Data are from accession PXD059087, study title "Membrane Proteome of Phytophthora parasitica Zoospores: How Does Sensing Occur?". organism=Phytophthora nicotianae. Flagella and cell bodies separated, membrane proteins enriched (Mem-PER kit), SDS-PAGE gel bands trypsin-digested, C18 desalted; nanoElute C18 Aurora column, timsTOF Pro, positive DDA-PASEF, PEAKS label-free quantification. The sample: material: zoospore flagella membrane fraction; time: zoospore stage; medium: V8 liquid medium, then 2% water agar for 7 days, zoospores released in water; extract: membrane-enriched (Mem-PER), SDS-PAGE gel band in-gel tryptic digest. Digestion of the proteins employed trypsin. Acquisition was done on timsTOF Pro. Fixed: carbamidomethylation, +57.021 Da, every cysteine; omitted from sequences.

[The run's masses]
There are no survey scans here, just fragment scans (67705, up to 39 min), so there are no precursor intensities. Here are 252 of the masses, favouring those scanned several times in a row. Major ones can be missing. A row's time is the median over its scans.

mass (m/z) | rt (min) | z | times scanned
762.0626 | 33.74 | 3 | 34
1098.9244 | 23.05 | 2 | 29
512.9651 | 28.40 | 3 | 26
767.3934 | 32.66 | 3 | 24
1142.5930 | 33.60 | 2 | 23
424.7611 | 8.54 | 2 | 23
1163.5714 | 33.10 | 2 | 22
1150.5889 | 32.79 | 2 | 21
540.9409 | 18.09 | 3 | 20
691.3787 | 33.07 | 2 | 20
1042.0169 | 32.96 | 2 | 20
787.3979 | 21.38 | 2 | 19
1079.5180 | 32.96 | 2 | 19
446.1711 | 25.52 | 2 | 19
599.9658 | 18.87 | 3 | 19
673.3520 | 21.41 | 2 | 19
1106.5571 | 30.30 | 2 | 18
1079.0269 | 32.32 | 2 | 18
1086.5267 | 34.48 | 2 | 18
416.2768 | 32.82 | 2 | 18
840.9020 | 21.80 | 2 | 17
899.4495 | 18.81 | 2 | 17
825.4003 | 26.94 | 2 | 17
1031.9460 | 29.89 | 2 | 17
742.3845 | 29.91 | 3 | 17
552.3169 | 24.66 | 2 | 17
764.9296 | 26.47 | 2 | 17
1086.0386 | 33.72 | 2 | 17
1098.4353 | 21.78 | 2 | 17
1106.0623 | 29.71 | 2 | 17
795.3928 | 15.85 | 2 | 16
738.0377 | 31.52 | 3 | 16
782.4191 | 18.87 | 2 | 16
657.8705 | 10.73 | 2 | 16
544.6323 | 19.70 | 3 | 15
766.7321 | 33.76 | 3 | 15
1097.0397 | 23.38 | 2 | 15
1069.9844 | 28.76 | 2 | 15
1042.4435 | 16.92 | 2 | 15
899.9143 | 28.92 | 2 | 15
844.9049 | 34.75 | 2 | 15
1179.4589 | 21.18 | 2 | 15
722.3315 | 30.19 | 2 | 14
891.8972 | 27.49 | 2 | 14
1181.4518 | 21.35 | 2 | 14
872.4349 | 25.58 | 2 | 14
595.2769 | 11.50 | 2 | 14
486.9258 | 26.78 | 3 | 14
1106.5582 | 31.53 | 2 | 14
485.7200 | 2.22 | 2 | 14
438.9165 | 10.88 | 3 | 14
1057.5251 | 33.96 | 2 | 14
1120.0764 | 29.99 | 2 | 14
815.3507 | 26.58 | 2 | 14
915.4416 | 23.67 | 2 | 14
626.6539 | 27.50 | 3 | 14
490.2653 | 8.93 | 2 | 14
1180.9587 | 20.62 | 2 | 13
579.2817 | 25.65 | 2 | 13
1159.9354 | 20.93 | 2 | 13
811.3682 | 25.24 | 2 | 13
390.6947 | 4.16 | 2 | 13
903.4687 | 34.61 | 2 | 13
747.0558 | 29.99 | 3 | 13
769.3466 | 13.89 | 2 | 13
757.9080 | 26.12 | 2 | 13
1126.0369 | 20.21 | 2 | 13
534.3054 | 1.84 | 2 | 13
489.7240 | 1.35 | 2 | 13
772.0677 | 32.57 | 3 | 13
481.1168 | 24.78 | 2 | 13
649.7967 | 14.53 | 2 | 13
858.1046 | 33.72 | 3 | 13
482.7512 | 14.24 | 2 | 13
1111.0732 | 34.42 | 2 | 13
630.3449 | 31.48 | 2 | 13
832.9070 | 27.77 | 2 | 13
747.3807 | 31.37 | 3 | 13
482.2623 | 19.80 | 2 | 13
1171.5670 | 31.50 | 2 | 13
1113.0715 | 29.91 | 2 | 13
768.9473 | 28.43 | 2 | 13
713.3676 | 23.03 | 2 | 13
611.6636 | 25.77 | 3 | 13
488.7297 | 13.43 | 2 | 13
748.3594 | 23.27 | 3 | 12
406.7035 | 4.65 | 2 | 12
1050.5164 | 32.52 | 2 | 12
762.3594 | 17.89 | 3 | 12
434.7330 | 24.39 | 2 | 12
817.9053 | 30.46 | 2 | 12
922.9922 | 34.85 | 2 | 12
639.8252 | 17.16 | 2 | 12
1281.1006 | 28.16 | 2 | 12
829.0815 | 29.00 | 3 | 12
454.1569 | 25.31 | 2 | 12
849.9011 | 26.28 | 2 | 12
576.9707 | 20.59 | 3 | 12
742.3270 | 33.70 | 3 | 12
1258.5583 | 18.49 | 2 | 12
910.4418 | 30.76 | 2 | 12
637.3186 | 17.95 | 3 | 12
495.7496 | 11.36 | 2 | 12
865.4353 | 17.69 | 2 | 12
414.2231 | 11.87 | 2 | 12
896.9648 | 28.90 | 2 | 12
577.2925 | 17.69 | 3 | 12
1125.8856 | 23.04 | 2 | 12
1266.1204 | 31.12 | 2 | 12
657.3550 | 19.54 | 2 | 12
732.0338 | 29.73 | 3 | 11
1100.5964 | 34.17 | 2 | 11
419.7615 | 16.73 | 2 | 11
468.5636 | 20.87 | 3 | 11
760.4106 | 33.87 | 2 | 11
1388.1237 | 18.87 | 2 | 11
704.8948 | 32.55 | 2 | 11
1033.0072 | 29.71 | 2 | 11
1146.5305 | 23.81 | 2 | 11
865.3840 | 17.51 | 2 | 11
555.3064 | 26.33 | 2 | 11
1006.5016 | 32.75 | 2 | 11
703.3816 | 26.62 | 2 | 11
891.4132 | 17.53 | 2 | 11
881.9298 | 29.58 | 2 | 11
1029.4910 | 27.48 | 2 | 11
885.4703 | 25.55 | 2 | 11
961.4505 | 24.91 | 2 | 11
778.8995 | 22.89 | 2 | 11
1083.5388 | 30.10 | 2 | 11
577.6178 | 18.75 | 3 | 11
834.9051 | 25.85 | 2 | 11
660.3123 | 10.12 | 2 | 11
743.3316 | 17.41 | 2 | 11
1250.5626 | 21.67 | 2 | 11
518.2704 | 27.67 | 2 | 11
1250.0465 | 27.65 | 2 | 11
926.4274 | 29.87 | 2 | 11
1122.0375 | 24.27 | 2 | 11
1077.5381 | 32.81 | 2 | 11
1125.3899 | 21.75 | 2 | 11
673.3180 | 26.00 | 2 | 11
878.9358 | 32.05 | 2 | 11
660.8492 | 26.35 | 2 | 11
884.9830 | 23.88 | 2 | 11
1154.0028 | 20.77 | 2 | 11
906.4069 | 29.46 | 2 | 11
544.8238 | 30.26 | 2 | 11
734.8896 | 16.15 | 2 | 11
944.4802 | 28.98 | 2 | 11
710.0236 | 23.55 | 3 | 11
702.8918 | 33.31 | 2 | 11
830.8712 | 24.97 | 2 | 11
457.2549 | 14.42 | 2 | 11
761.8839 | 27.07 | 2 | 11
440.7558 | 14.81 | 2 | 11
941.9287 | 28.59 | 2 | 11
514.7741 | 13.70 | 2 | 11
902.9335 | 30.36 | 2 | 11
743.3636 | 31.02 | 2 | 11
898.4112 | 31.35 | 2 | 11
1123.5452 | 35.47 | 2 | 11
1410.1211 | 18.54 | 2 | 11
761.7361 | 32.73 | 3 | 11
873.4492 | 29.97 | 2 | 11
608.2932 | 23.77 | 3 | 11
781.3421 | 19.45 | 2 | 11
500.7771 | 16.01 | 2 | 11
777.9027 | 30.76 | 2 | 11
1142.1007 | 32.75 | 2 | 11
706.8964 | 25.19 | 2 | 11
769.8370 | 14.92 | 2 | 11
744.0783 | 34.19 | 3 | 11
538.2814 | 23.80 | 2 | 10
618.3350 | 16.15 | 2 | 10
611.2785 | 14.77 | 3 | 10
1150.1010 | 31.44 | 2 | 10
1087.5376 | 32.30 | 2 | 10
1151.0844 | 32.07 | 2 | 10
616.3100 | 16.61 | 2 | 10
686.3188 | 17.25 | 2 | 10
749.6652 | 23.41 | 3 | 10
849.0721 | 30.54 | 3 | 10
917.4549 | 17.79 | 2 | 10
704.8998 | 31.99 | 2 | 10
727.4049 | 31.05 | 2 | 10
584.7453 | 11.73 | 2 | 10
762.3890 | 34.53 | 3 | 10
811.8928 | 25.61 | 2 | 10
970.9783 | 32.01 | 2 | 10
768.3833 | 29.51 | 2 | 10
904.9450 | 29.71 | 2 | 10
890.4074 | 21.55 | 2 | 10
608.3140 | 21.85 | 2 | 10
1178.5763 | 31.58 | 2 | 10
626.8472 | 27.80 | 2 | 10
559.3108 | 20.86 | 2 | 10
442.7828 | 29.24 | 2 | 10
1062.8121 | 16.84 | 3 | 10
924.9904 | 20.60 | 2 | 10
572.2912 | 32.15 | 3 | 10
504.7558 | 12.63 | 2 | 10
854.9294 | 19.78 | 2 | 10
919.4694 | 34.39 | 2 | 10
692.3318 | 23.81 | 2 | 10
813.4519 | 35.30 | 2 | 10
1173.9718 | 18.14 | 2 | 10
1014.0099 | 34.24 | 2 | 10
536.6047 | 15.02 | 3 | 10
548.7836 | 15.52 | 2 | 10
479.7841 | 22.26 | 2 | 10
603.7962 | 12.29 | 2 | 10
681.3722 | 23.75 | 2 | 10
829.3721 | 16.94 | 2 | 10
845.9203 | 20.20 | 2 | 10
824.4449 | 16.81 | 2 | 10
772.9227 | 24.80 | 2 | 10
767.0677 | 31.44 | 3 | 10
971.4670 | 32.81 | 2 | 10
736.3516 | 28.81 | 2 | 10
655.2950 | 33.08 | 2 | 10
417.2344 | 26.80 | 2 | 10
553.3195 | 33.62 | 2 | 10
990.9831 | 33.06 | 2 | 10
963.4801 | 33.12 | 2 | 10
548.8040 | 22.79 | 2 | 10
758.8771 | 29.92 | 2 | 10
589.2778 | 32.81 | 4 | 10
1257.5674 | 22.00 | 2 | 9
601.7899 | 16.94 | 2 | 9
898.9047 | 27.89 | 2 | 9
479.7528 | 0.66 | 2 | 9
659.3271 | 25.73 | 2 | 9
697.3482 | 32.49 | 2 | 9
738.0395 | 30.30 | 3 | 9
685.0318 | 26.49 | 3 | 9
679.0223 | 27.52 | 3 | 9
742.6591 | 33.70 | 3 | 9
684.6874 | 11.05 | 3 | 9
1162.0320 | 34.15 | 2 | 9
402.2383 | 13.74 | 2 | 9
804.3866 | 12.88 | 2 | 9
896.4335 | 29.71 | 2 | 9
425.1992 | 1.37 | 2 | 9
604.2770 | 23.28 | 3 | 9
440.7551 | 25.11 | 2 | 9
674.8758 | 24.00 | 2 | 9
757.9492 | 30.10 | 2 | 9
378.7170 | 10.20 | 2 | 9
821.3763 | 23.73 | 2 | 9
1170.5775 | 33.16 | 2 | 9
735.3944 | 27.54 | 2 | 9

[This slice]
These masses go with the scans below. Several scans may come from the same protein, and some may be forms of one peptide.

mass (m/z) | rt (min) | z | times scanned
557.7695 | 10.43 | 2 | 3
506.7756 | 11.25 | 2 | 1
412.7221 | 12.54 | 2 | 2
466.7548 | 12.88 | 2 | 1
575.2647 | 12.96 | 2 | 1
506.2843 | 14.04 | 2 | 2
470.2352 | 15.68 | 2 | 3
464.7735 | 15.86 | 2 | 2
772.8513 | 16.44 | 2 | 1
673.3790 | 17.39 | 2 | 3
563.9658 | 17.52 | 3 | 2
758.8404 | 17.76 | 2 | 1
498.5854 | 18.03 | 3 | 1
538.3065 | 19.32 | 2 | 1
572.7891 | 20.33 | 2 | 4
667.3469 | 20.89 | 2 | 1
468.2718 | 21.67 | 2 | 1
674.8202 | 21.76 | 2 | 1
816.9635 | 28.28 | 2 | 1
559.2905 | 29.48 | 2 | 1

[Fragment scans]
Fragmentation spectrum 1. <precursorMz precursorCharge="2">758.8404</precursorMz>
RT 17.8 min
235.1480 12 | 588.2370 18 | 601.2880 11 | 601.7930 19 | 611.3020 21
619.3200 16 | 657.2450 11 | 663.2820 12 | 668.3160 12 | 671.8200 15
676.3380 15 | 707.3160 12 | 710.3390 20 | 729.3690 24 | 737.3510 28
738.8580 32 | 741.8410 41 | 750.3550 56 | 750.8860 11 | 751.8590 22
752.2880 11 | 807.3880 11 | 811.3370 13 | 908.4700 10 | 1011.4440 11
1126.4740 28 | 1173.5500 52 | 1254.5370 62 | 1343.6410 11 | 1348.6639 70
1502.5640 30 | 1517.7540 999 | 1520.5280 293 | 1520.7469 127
Best hit: YVQDGM[+15.9949]TPEDAFK
Certainty: 90%
Lower-ranked matches: nothing close
Source protein: Ketol-acid reductoisomerase, chloroplastic (AM587_10013571, W2GAZ3)
Ions assigned:
235.15	a2
807.39	y7
811.34	b7
1011.44	y9
1126.47	y10
1254.54	y11

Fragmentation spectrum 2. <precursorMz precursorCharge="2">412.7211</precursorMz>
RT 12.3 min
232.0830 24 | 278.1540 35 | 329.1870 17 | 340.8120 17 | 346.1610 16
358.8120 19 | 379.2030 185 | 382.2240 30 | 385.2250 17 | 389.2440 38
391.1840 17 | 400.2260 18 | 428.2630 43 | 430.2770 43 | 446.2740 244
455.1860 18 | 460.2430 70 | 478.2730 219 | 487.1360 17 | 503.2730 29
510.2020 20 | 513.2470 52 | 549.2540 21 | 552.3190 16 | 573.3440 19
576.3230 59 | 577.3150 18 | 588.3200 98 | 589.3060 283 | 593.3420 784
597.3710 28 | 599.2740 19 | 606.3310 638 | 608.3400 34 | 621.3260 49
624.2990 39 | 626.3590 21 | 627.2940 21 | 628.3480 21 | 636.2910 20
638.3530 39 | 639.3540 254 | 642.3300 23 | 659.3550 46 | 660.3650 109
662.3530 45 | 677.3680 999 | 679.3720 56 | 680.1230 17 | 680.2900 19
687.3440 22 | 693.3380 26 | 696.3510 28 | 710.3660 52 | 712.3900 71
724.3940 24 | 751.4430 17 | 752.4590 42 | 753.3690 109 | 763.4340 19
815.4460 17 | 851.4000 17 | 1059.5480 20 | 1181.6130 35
Best hit: FAQVTMK
Certainty: 98%
Lower-ranked matches: nothing close
Source protein: 60S ribosomal protein L31 (AM587_10013991, W2HNA1)
Ions assigned:
278.15	y2
379.20	y3
478.27	y4
588.32	y5-18
589.31	y5-17
606.33	y5
659.36	y6-18
677.37	y6

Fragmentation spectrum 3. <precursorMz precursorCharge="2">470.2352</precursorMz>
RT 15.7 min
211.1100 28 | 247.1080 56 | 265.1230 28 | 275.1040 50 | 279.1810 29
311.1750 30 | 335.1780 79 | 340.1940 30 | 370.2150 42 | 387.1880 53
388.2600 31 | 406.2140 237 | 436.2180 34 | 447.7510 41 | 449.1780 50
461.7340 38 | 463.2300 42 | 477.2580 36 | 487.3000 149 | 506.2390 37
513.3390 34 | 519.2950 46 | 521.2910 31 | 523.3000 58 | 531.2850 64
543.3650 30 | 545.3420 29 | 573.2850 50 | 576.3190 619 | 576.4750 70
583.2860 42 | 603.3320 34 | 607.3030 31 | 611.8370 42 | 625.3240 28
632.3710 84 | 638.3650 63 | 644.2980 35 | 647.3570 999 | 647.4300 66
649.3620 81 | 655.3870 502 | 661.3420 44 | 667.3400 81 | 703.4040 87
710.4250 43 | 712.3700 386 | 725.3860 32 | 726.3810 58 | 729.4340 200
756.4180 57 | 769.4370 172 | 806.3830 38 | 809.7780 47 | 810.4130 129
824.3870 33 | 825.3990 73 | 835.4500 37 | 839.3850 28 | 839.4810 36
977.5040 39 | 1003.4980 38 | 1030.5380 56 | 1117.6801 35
Best hit: EYAGIAGMK
Certainty: 99%
Lower-ranked matches: nothing close
Source protein: Aspartate aminotransferase (L917_20305, W2K353)
Ions assigned:
265.12	a2
275.10	b2-18
335.18	y3
406.21	y4
519.30	y5
576.32	y6
644.30	b7-18
647.36	y7
810.41	y8

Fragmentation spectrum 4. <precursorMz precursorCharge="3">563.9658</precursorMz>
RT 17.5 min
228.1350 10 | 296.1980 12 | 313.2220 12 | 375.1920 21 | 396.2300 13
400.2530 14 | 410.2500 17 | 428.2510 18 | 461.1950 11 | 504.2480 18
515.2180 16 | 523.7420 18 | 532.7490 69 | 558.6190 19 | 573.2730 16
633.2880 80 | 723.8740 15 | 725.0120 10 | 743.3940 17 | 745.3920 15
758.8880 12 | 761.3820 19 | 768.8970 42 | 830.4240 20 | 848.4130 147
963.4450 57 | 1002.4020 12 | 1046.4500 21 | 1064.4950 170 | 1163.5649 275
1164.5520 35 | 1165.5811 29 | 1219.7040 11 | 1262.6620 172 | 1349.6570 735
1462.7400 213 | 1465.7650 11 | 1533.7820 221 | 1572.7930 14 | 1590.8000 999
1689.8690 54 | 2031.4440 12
Best hit: VGALSVVTDSKEEAER
Certainty: 99%
Lower-ranked matches: nothing close
Source protein: Aspartate aminotransferase (L917_20305, W2K353)
Ions assigned:
228.14	b3
428.25	b5
504.25	y4
523.74	y9-18(2+)
532.75	y9(2+)
573.27	y10-18(2+)
633.29	y5
758.89	y14-17(2+)
761.38	y6
848.41	y7
963.45	y8
1064.50	y9
1163.56	y10
1349.66	y12
1462.74	y13
1533.78	y14
1572.79	y15-18
1590.80	y15
1689.87	precursor

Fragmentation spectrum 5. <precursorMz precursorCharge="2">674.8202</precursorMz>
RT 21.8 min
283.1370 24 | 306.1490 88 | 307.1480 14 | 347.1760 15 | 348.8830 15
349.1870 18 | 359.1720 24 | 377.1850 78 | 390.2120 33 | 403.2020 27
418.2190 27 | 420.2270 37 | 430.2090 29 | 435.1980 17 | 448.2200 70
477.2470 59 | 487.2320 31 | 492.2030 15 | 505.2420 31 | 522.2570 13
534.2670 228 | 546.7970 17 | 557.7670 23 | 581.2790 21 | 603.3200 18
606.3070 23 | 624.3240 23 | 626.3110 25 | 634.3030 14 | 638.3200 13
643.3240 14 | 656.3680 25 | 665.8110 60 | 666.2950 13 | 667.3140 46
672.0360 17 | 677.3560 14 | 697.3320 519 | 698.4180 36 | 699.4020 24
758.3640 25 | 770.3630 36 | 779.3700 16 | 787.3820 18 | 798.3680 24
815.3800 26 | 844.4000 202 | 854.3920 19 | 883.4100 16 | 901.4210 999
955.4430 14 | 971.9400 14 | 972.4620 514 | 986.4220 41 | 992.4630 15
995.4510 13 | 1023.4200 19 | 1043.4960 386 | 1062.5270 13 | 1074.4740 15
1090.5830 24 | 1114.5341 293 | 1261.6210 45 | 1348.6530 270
Best hit: SFAAAGFYGGGSTR
Certainty: 99%
Lower-ranked matches: nothing close
Source protein: MARVEL domain-containing protein (L916_02271, W2JNU7)
Ions assigned:
306.15	b3
347.18	int AAGF
349.19	a4
359.17	b4-18
377.19	b4
403.20	y4-17
420.23	y4
430.21	b5-18
448.22	b5
477.25	y5
487.23	b6-18
505.24	b6
522.26	y11(2+)
534.27	y6
557.77	y12(2+)
634.30	b7-18
665.81	precursor-18(2+)
697.33	y7
787.38	a8
815.38	b8
844.40	y8
854.39	b9-18
883.41	y9-18
901.42	y9
955.44	y10-17
972.46	y10
1043.50	y11
1114.53	y12
1261.62	y13

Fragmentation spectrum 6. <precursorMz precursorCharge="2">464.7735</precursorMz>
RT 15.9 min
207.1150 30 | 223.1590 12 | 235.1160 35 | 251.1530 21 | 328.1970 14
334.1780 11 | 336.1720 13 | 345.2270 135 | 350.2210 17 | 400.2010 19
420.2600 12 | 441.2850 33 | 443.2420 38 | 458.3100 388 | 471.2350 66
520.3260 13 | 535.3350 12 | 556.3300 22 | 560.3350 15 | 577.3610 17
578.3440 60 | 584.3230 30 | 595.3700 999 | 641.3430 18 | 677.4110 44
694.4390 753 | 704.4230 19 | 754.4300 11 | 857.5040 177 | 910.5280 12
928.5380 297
Best hit: AYVHLGLR
Certainty: 99%
Lower-ranked matches: nothing close
Source protein: MARVEL domain-containing protein (L916_02271, W2JNU7)
Ions assigned:
207.12	a2
251.15	int HL
328.20	y3-17
334.18	b3
345.23	y3
350.22	int VHL
400.20	int YVH
441.29	y4-17
443.24	a4
458.31	y4
471.24	b4
556.33	a5
578.34	y5-17
584.32	b5
595.37	y5
641.34	b6
677.41	y6-17
694.44	y6
754.43	b7
857.50	y7
928.54	precursor

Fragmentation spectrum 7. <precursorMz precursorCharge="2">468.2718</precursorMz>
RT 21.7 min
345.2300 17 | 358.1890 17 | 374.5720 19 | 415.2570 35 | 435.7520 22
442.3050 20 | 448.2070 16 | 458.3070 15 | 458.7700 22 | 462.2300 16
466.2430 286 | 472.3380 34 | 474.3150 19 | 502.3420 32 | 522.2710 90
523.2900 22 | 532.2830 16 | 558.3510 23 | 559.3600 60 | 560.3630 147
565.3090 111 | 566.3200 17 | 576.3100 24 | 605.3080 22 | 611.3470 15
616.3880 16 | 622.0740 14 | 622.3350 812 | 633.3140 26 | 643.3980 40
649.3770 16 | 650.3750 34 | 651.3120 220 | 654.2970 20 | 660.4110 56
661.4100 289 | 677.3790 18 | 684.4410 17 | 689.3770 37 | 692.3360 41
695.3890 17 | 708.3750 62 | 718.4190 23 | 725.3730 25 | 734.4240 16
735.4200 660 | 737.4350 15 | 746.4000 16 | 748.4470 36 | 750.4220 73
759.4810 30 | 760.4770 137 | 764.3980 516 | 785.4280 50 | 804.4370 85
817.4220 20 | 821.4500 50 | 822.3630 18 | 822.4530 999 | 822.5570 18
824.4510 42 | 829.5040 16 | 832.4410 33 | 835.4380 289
Best hit: ISLGVGAYR
Certainty: 99%
Lower-ranked matches: nothing close
Source protein: Aspartate aminotransferase (L917_20305, W2K353)
Ions assigned:
466.24	y4
565.31	y5
605.31	y6-17
622.34	y6
735.42	y7
804.44	y8-18
822.45	y8

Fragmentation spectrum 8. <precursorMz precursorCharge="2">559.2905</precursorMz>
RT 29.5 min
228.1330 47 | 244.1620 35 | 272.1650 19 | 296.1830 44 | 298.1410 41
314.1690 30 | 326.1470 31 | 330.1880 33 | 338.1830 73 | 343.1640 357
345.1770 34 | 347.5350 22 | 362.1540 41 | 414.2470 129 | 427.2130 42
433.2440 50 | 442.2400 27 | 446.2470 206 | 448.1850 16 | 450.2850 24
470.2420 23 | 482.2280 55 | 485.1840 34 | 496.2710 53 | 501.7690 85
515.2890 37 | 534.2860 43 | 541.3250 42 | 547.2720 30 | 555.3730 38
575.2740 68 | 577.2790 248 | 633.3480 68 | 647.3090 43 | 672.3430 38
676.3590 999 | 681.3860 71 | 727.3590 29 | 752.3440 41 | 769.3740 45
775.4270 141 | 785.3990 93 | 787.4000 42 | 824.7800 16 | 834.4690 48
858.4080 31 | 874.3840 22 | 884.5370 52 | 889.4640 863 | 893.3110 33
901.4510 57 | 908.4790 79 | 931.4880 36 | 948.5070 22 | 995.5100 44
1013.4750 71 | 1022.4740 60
Best hit: DINVVMMAPK
Certainty: 99%
Lower-ranked matches: nothing close
Source protein: Ketol-acid reductoisomerase, chloroplastic (AM587_10013571, W2GAZ3)
Ions assigned:
244.16	y2
330.19	int VVM
343.16	b3
442.24	b4
446.25	y4
501.77	y9(2+)
577.28	y5
672.34	b6
676.36	y6
775.43	y7
889.46	y8

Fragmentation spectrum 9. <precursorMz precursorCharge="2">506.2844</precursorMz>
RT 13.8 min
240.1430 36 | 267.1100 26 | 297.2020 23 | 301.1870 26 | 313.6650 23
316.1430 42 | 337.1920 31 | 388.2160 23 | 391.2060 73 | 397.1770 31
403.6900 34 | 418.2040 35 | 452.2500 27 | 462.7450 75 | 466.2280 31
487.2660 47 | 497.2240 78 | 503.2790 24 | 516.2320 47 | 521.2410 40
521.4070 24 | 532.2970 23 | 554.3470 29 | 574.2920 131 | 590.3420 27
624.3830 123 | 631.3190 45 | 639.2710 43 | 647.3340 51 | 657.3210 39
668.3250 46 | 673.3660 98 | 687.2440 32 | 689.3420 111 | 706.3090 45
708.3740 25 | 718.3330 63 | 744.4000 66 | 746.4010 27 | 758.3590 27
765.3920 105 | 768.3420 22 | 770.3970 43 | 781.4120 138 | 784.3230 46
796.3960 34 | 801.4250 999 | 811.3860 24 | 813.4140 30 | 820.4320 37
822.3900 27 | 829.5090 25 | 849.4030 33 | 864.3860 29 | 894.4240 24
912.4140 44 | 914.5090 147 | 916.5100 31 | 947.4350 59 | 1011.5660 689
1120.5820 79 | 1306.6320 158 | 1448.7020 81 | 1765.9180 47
Best hit: PIGAVSPTNR
Certainty: 99%
Lower-ranked matches: nothing close
Source protein: MARVEL domain-containing protein (L916_02271, W2JNU7)
Ions assigned:
487.27	y4
574.29	y5
673.37	y6
744.40	y7
801.43	y8
820.43	b9-17
914.51	y9
1011.57	precursor

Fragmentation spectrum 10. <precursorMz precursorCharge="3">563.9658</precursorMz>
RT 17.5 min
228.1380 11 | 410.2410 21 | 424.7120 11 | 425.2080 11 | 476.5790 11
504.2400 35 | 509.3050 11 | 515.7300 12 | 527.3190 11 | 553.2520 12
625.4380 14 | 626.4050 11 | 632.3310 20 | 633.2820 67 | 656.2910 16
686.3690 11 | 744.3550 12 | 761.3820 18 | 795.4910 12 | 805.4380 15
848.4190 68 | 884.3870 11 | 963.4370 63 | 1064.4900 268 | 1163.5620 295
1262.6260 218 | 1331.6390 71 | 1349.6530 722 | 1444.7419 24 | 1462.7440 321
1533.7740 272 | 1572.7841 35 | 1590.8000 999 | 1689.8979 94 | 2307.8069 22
Same precursor as scan 4 and at about the same time. The peaks in common include that scan's y7, y8, y9, y10, y12, y13, y14 and y15.
Best hit: VGALSVVTDSKEEAER
Certainty: 99%
Lower-ranked matches: nothing close
Source protein: Aspartate aminotransferase (L917_20305, W2K353)
Ions assigned:
228.14	b3
410.24	b5-18
424.71	y7(2+)
504.24	y4
509.31	b6-18
527.32	b6
633.28	y5
744.36	y6-17
761.38	y6
848.42	y7
963.44	y8
1064.49	y9
1163.56	y10
1262.63	y11
1331.64	y12-18
1349.65	y12
1444.74	y13-18
1462.74	y13
1533.77	y14
1572.78	y15-18
1590.80	y15

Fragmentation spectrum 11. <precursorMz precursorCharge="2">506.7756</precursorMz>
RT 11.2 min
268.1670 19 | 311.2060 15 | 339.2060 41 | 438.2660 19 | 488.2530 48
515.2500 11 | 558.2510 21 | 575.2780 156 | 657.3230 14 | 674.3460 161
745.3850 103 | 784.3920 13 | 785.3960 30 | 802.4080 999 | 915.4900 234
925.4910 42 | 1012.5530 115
Relative to scan 9, this peptide measures about 0.98 Da heavier. Moved by the same mass: scan 9's y4 to 488.25, y5 to 575.28, y6 to 674.35, y7 to 745.39, y8 to 802.41.
Best hit: PIGAVSPTN[+0.9840]R
Certainty: 95%
Lower-ranked matches: nothing close
Source protein: MARVEL domain-containing protein (L916_02271, W2JNU7)
Ions assigned:
268.17	b3
311.21	a4
339.21	b4
438.27	b5
488.25	y4
558.25	y5-17
575.28	y5
657.32	y6-17
674.35	y6
745.39	y7
784.39	y8-18
802.41	y8
915.49	y9

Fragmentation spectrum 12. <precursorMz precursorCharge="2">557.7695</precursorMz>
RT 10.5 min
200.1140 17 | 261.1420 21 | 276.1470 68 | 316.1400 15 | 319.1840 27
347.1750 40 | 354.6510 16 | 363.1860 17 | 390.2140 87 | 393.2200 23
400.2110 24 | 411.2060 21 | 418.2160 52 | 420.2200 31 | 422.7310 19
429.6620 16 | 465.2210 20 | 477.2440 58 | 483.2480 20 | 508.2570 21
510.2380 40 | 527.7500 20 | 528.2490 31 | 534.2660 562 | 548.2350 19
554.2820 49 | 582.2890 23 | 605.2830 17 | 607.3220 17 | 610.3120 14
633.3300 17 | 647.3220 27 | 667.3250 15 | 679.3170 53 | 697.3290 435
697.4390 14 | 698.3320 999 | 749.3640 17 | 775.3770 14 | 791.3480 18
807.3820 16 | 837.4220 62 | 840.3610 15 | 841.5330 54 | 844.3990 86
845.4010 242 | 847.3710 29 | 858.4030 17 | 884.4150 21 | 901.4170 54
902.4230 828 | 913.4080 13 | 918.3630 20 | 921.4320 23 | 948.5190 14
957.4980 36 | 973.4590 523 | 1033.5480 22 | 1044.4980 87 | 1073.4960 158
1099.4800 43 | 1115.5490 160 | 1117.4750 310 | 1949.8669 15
Compared with scan 5, this peptide measures about 234.10 Da lighter. Recurring here: scan 5's y4, y5, y6, y7, y8 and y9.
Best hit: AAAGFYGGGSTR
Certainty: 99%
Lower-ranked matches: nothing close
Source protein: MARVEL domain-containing protein (L916_02271, W2JNU7)
Ions assigned:
347.18	int AAGF
420.22	y4
477.24	y5
534.27	y6
679.32	y7-18
697.33	y7
844.40	y8
901.42	y9

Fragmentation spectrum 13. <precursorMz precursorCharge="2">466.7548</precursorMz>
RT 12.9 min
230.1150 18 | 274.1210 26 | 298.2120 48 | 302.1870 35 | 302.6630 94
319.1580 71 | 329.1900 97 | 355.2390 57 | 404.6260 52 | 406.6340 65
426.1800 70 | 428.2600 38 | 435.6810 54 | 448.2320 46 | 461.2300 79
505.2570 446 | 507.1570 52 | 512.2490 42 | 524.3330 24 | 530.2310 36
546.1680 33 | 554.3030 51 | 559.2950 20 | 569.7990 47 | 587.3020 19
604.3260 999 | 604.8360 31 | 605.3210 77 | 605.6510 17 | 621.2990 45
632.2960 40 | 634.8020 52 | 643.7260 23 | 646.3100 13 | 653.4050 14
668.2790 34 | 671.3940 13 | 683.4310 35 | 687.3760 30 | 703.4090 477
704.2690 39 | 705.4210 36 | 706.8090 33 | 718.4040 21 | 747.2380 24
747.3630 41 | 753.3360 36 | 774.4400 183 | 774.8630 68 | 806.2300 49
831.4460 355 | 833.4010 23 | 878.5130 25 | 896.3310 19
Best hit: TGAVVGCLR
Certainty: 99%
Lower-ranked matches: nothing close
Source protein: protein-tyrosine-phosphatase (AM587_10009980, A0A0W8DWY7)
Ions assigned:
230.12	b3
274.12	int CL
302.66	y5(2+)
448.23	y3
505.26	y4
587.30	y5-17
604.33	y5
774.44	y7
831.45	y8

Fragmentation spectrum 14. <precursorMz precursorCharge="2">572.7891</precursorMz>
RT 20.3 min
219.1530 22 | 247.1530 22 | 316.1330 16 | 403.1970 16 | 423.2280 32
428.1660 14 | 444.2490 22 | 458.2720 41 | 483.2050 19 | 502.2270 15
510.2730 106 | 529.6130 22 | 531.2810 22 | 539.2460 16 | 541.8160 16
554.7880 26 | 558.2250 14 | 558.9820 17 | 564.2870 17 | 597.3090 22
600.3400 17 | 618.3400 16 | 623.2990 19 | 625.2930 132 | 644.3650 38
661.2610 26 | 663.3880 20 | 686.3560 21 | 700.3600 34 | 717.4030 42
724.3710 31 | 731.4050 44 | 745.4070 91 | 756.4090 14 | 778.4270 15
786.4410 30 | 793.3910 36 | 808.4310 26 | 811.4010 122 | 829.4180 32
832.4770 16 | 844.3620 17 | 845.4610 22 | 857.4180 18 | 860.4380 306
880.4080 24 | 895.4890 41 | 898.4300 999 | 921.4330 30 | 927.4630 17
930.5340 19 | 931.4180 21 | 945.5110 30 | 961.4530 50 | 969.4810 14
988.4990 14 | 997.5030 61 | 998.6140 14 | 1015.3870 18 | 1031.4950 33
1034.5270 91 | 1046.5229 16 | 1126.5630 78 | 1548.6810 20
Best hit: FVSSVDSTFR
Certainty: 99%
Lower-ranked matches: nothing close
Source protein: Mitochondrial Protein Translocase (MPT) Family (AM587_10007205, W2IAB7)
Ions assigned:
219.15	a2
403.20	b4-18
423.23	y3
510.27	y4
564.29	precursor-17(2+)
625.29	y5
724.37	y6
793.39	y7-18
811.40	y7
880.41	y8-18
898.43	y8
997.50	y9

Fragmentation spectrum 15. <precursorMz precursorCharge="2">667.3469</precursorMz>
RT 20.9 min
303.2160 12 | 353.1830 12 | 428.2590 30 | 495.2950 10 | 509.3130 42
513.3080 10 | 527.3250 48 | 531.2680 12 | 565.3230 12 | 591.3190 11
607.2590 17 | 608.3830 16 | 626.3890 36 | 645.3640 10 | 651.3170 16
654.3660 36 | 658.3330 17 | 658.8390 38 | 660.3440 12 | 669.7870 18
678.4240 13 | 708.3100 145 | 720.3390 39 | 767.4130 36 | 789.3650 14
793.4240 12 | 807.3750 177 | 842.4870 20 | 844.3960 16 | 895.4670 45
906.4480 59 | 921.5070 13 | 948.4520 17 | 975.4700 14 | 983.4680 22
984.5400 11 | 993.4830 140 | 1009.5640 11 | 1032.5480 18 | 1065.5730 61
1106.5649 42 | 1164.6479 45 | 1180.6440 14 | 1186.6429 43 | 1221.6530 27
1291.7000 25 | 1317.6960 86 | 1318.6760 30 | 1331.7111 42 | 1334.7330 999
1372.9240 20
Compared with scan 4, the neutral mass is about 356.20 Da lighter. Shared peaks include that scan's b5. Shifted by that mass: that scan's y8 to 607.26 (y5 here), y9 to 708.31 (y6 here), y10 to 807.38 (y7 here), y12 to 993.48 (y9 here), y13 to 1106.56 (y10 here).
Best hit: VGALSVVTDSKEE
Certainty: 99%
Lower-ranked matches: nothing close
Source protein: Aspartate aminotransferase (L917_20305, W2K353)
Ions assigned:
428.26	b5
509.31	b6-18
527.33	b6
607.26	y5
608.38	b7-18
626.39	b7
658.84	precursor-17(2+)
708.31	y6
789.37	y7-18
807.38	y7
906.45	y8
975.47	y9-18
993.48	y9
1106.56	y10
1186.64	b12

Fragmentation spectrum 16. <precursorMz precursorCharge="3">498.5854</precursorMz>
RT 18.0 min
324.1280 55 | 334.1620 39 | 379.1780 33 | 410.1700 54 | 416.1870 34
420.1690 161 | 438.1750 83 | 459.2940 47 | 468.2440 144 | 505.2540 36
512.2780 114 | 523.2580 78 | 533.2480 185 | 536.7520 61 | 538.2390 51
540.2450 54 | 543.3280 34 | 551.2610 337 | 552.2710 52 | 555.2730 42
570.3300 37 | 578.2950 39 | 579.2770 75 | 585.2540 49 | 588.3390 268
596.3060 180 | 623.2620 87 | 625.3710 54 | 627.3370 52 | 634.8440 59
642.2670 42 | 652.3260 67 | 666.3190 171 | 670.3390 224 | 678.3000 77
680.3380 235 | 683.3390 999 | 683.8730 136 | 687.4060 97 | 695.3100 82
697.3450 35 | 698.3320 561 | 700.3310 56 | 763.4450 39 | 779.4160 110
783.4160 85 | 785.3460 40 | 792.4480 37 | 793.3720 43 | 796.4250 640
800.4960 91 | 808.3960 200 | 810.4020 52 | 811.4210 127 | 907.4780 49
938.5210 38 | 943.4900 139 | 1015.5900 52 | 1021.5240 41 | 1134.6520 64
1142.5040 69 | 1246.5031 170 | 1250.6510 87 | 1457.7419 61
Best hit: EGHNIFLSQSYAK
Certainty: 99%
Lower-ranked matches: nothing close
Source protein: Aspartate aminotransferase (L917_20305, W2K353)
Ions assigned:
324.13	b3
420.17	b4-18
438.18	b4
468.24	y4
533.25	b5-18
551.26	b5
578.30	y5-18
579.28	y5-17
596.31	y5
666.32	y6-17
683.34	y6
698.33	b6
783.42	a7
796.43	y7
811.42	b7
943.49	y8

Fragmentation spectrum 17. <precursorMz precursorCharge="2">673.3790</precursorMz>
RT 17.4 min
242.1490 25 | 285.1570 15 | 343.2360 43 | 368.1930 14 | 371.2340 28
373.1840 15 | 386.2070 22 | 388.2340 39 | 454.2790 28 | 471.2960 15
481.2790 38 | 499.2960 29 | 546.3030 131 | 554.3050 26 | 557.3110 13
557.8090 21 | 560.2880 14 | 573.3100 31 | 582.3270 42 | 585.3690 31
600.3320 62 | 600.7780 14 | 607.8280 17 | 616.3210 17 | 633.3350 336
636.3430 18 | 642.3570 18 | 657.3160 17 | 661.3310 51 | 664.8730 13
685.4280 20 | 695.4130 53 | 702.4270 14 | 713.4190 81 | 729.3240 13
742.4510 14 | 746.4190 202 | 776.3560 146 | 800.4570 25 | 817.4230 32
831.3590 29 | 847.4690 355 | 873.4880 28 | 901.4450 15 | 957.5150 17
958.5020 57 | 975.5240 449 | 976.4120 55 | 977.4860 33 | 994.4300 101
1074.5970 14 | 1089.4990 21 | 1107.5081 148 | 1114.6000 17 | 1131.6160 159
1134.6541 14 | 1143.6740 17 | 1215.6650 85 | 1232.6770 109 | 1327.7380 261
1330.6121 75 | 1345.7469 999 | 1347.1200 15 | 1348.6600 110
Best hit: ITGVQTISGTGGVR
Certainty: 99%
Lower-ranked matches: nothing close
Source protein: Aspartate aminotransferase (L917_20305, W2K353)
Ions assigned:
285.16	int GVQ
343.24	a4
371.23	b4
386.21	int TGVQ
388.23	y4
471.30	a5
481.28	b5-18
499.30	b5
546.30	y6
557.31	y12-18(2+)
557.81	y12-17(2+)
582.33	b6-18
600.33	b6
607.83	y13-18(2+)
616.32	y7-17
633.34	y7
664.87	precursor-17(2+)
685.43	a7
695.41	b7-18
713.42	b7
746.42	y8
800.46	b8
847.47	y9
957.52	y10-18
958.50	y10-17
975.52	y10
1074.60	y11
1114.60	y12-17
1131.62	y12
1232.68	y13
1345.75	precursor

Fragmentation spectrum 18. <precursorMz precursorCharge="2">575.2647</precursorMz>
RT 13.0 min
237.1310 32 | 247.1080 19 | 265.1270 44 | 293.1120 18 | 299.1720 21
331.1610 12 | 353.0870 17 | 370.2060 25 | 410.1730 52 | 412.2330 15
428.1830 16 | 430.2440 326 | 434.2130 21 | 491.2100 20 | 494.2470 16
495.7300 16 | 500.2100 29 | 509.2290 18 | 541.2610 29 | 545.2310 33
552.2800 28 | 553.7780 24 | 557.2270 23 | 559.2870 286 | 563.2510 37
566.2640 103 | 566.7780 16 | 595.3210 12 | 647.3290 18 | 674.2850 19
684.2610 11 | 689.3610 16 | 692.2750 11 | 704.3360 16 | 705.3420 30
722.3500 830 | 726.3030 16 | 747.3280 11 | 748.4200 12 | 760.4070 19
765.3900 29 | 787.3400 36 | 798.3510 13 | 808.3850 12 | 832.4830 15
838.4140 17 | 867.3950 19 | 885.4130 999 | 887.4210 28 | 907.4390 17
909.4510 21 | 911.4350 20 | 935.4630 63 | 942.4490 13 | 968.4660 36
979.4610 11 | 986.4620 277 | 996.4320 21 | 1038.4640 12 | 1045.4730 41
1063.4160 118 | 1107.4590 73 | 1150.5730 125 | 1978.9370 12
Best hit: YTYYEPASR
Certainty: 99%
Lower-ranked matches: nothing close
Source protein: Aspartate aminotransferase (L917_20305, W2K353)
Ions assigned:
247.11	b2-18
293.11	int YE
410.17	b3-18
412.23	y4-18
428.18	b3
430.24	y4
557.23	int TYYE
559.29	y5
566.26	precursor-18(2+)
704.34	y6-18
722.35	y6
867.40	y7-18
885.41	y7
986.46	y8

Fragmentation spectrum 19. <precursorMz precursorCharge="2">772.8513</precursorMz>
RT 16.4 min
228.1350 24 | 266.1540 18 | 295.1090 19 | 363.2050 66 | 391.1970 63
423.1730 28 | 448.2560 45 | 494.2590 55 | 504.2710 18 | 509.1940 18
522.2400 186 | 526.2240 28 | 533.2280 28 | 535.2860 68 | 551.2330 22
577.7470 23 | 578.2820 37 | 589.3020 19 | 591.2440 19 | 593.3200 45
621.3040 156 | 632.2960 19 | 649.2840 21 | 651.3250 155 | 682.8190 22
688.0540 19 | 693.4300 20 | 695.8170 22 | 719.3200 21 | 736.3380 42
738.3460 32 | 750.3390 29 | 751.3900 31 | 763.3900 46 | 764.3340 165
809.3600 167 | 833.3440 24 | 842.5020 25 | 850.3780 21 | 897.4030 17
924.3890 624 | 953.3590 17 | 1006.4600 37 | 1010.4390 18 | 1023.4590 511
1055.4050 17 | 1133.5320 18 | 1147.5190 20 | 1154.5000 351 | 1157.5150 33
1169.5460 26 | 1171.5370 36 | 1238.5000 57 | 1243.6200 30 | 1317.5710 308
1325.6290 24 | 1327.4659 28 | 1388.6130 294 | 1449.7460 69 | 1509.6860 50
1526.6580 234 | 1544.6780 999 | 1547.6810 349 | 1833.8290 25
Best hit: GVAYMVDNCSTTAR
Certainty: 99%
Lower-ranked matches: nothing close
Source protein: Ketol-acid reductoisomerase, chloroplastic (AM587_10013571, W2GAZ3)
Ions assigned:
228.14	b3
363.21	a4
391.20	b4
448.26	y4
522.24	b5
535.29	y5
577.75	y10(2+)
621.30	b6
736.34	b7
764.33	precursor-17(2+)
809.36	y7
833.34	b8-17
850.38	b8
924.39	y8
1023.46	y9
1154.50	y10
1317.57	y11
1388.61	y12

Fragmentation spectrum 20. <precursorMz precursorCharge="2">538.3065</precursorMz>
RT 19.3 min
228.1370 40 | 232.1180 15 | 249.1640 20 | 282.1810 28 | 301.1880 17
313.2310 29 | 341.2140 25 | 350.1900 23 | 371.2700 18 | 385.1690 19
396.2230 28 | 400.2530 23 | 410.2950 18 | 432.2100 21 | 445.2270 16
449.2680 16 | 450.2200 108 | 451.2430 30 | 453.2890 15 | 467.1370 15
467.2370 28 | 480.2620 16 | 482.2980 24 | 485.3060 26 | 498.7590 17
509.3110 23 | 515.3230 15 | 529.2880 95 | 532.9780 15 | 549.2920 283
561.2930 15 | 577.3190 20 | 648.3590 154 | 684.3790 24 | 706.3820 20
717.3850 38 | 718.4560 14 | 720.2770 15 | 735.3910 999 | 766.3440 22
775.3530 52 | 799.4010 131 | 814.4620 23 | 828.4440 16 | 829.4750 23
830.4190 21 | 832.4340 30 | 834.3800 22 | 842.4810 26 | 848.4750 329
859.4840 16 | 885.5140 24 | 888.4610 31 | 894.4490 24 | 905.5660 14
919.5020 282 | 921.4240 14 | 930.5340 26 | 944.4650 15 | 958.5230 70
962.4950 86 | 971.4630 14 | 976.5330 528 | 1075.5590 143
Relative to scan 15, the neutral mass is about 258.08 Da lighter. Moved by the same mass: scan 15's y6 to 450.22 (y4 here), y7 to 549.29 (y5 here), y8 to 648.36 (y6 here), y9 to 735.39 (y7 here), y10 to 848.48 (y8 here).
Best hit: VGALSVVTDSK
Certainty: 99%
Lower-ranked matches: nothing close
Source protein: Aspartate aminotransferase (L917_20305, W2K353)
Ions assigned:
228.14	b3
432.21	y4-18
450.22	y4
480.26	y10-17(2+)
509.31	b6-18
549.29	y5
648.36	y6
717.39	y7-18
735.39	y7
848.48	y8
919.50	y9
958.52	y10-18
976.53	y10

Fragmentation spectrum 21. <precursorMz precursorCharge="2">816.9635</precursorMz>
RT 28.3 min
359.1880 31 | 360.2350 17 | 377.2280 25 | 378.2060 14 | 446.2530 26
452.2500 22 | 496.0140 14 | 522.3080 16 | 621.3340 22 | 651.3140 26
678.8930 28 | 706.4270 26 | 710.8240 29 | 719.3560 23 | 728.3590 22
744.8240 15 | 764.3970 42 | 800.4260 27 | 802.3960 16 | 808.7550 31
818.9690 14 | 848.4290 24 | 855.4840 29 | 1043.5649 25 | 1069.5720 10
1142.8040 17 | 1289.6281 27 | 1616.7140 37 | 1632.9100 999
Best hit: LYTLVQHVQVASFK
Certainty: 85%
Lower-ranked matches: nothing close
Source protein: 60S ribosomal protein L31 (AM587_10013991, W2HNA1)
Ions assigned:
378.21	b3
452.25	y4
678.89	y12(2+)
855.48	b7
1043.56	y9

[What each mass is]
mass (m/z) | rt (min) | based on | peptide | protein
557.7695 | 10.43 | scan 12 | AAAGFYGGGSTR | MARVEL domain-containing protein (W2JNU7)
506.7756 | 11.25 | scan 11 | PIGAVSPTN[+0.9840]R | MARVEL domain-containing protein (W2JNU7)
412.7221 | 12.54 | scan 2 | FAQVTMK | 60S ribosomal protein L31 (W2HNA1)
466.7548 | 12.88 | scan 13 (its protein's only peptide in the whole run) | TGAVVGCLR | protein-tyrosine-phosphatase (A0A0W8DWY7) (rests on one peptide)
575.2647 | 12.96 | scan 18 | YTYYEPASR | Aspartate aminotransferase (W2K353)
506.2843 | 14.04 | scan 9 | PIGAVSPTNR | MARVEL domain-containing protein (W2JNU7)
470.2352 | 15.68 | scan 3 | EYAGIAGMK | Aspartate aminotransferase (W2K353)
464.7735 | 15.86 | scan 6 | AYVHLGLR | MARVEL domain-containing protein (W2JNU7)
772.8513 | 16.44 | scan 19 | GVAYMVDNCSTTAR | Ketol-acid reductoisomerase, chloroplastic (W2GAZ3)
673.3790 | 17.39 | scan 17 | ITGVQTISGTGGVR | Aspartate aminotransferase (W2K353)
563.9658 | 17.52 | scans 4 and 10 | VGALSVVTDSKEEAER | Aspartate aminotransferase (W2K353)
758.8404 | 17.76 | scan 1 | YVQDGM[+15.9949]TPEDAFK | Ketol-acid reductoisomerase, chloroplastic (W2GAZ3)
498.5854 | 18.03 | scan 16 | EGHNIFLSQSYAK | Aspartate aminotransferase (W2K353)
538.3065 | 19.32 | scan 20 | VGALSVVTDSK | Aspartate aminotransferase (W2K353)
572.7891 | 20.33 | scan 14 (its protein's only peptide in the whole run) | FVSSVDSTFR | Mitochondrial Protein Translocase (MPT) Family (W2IAB7) (rests on one peptide)
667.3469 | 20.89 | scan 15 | VGALSVVTDSKEE | Aspartate aminotransferase (W2K353)
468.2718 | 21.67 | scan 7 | ISLGVGAYR | Aspartate aminotransferase (W2K353)
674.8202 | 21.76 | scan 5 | SFAAAGFYGGGSTR | MARVEL domain-containing protein (W2JNU7)
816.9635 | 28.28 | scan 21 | LYTLVQHVQVASFK | 60S ribosomal protein L31 (W2HNA1)
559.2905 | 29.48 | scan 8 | DINVVMMAPK | Ketol-acid reductoisomerase, chloroplastic (W2GAZ3)

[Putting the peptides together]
- Scans 1, 8 and 19: 3 peptides of Ketol-acid reductoisomerase, chloroplastic (AM587_10013571, W2GAZ3). These scans cover residues 183-192, 278-290 and 441-454 of its 515 residues.
- Scans 2 and 21: 2 peptides of 60S ribosomal protein L31 (AM587_10013991, W2HNA1). These scans cover residues 48-54 and 98-111 of its 120 residues.
- Scans 3, 4, 7, 10, 15, 16, 17, 18 and 20: 8 peptides of Aspartate aminotransferase (L917_20305, W2K353). These scans cover residues 50-58, 85-93, 116-129, 169-177, 257-269 and 278-293 of its 426 residues.
- Scans 5, 6, 9, 11 and 12: 4 peptides of MARVEL domain-containing protein (L916_02271, W2JNU7). These scans cover residues 28-45 and 57-70 of its 211 residues.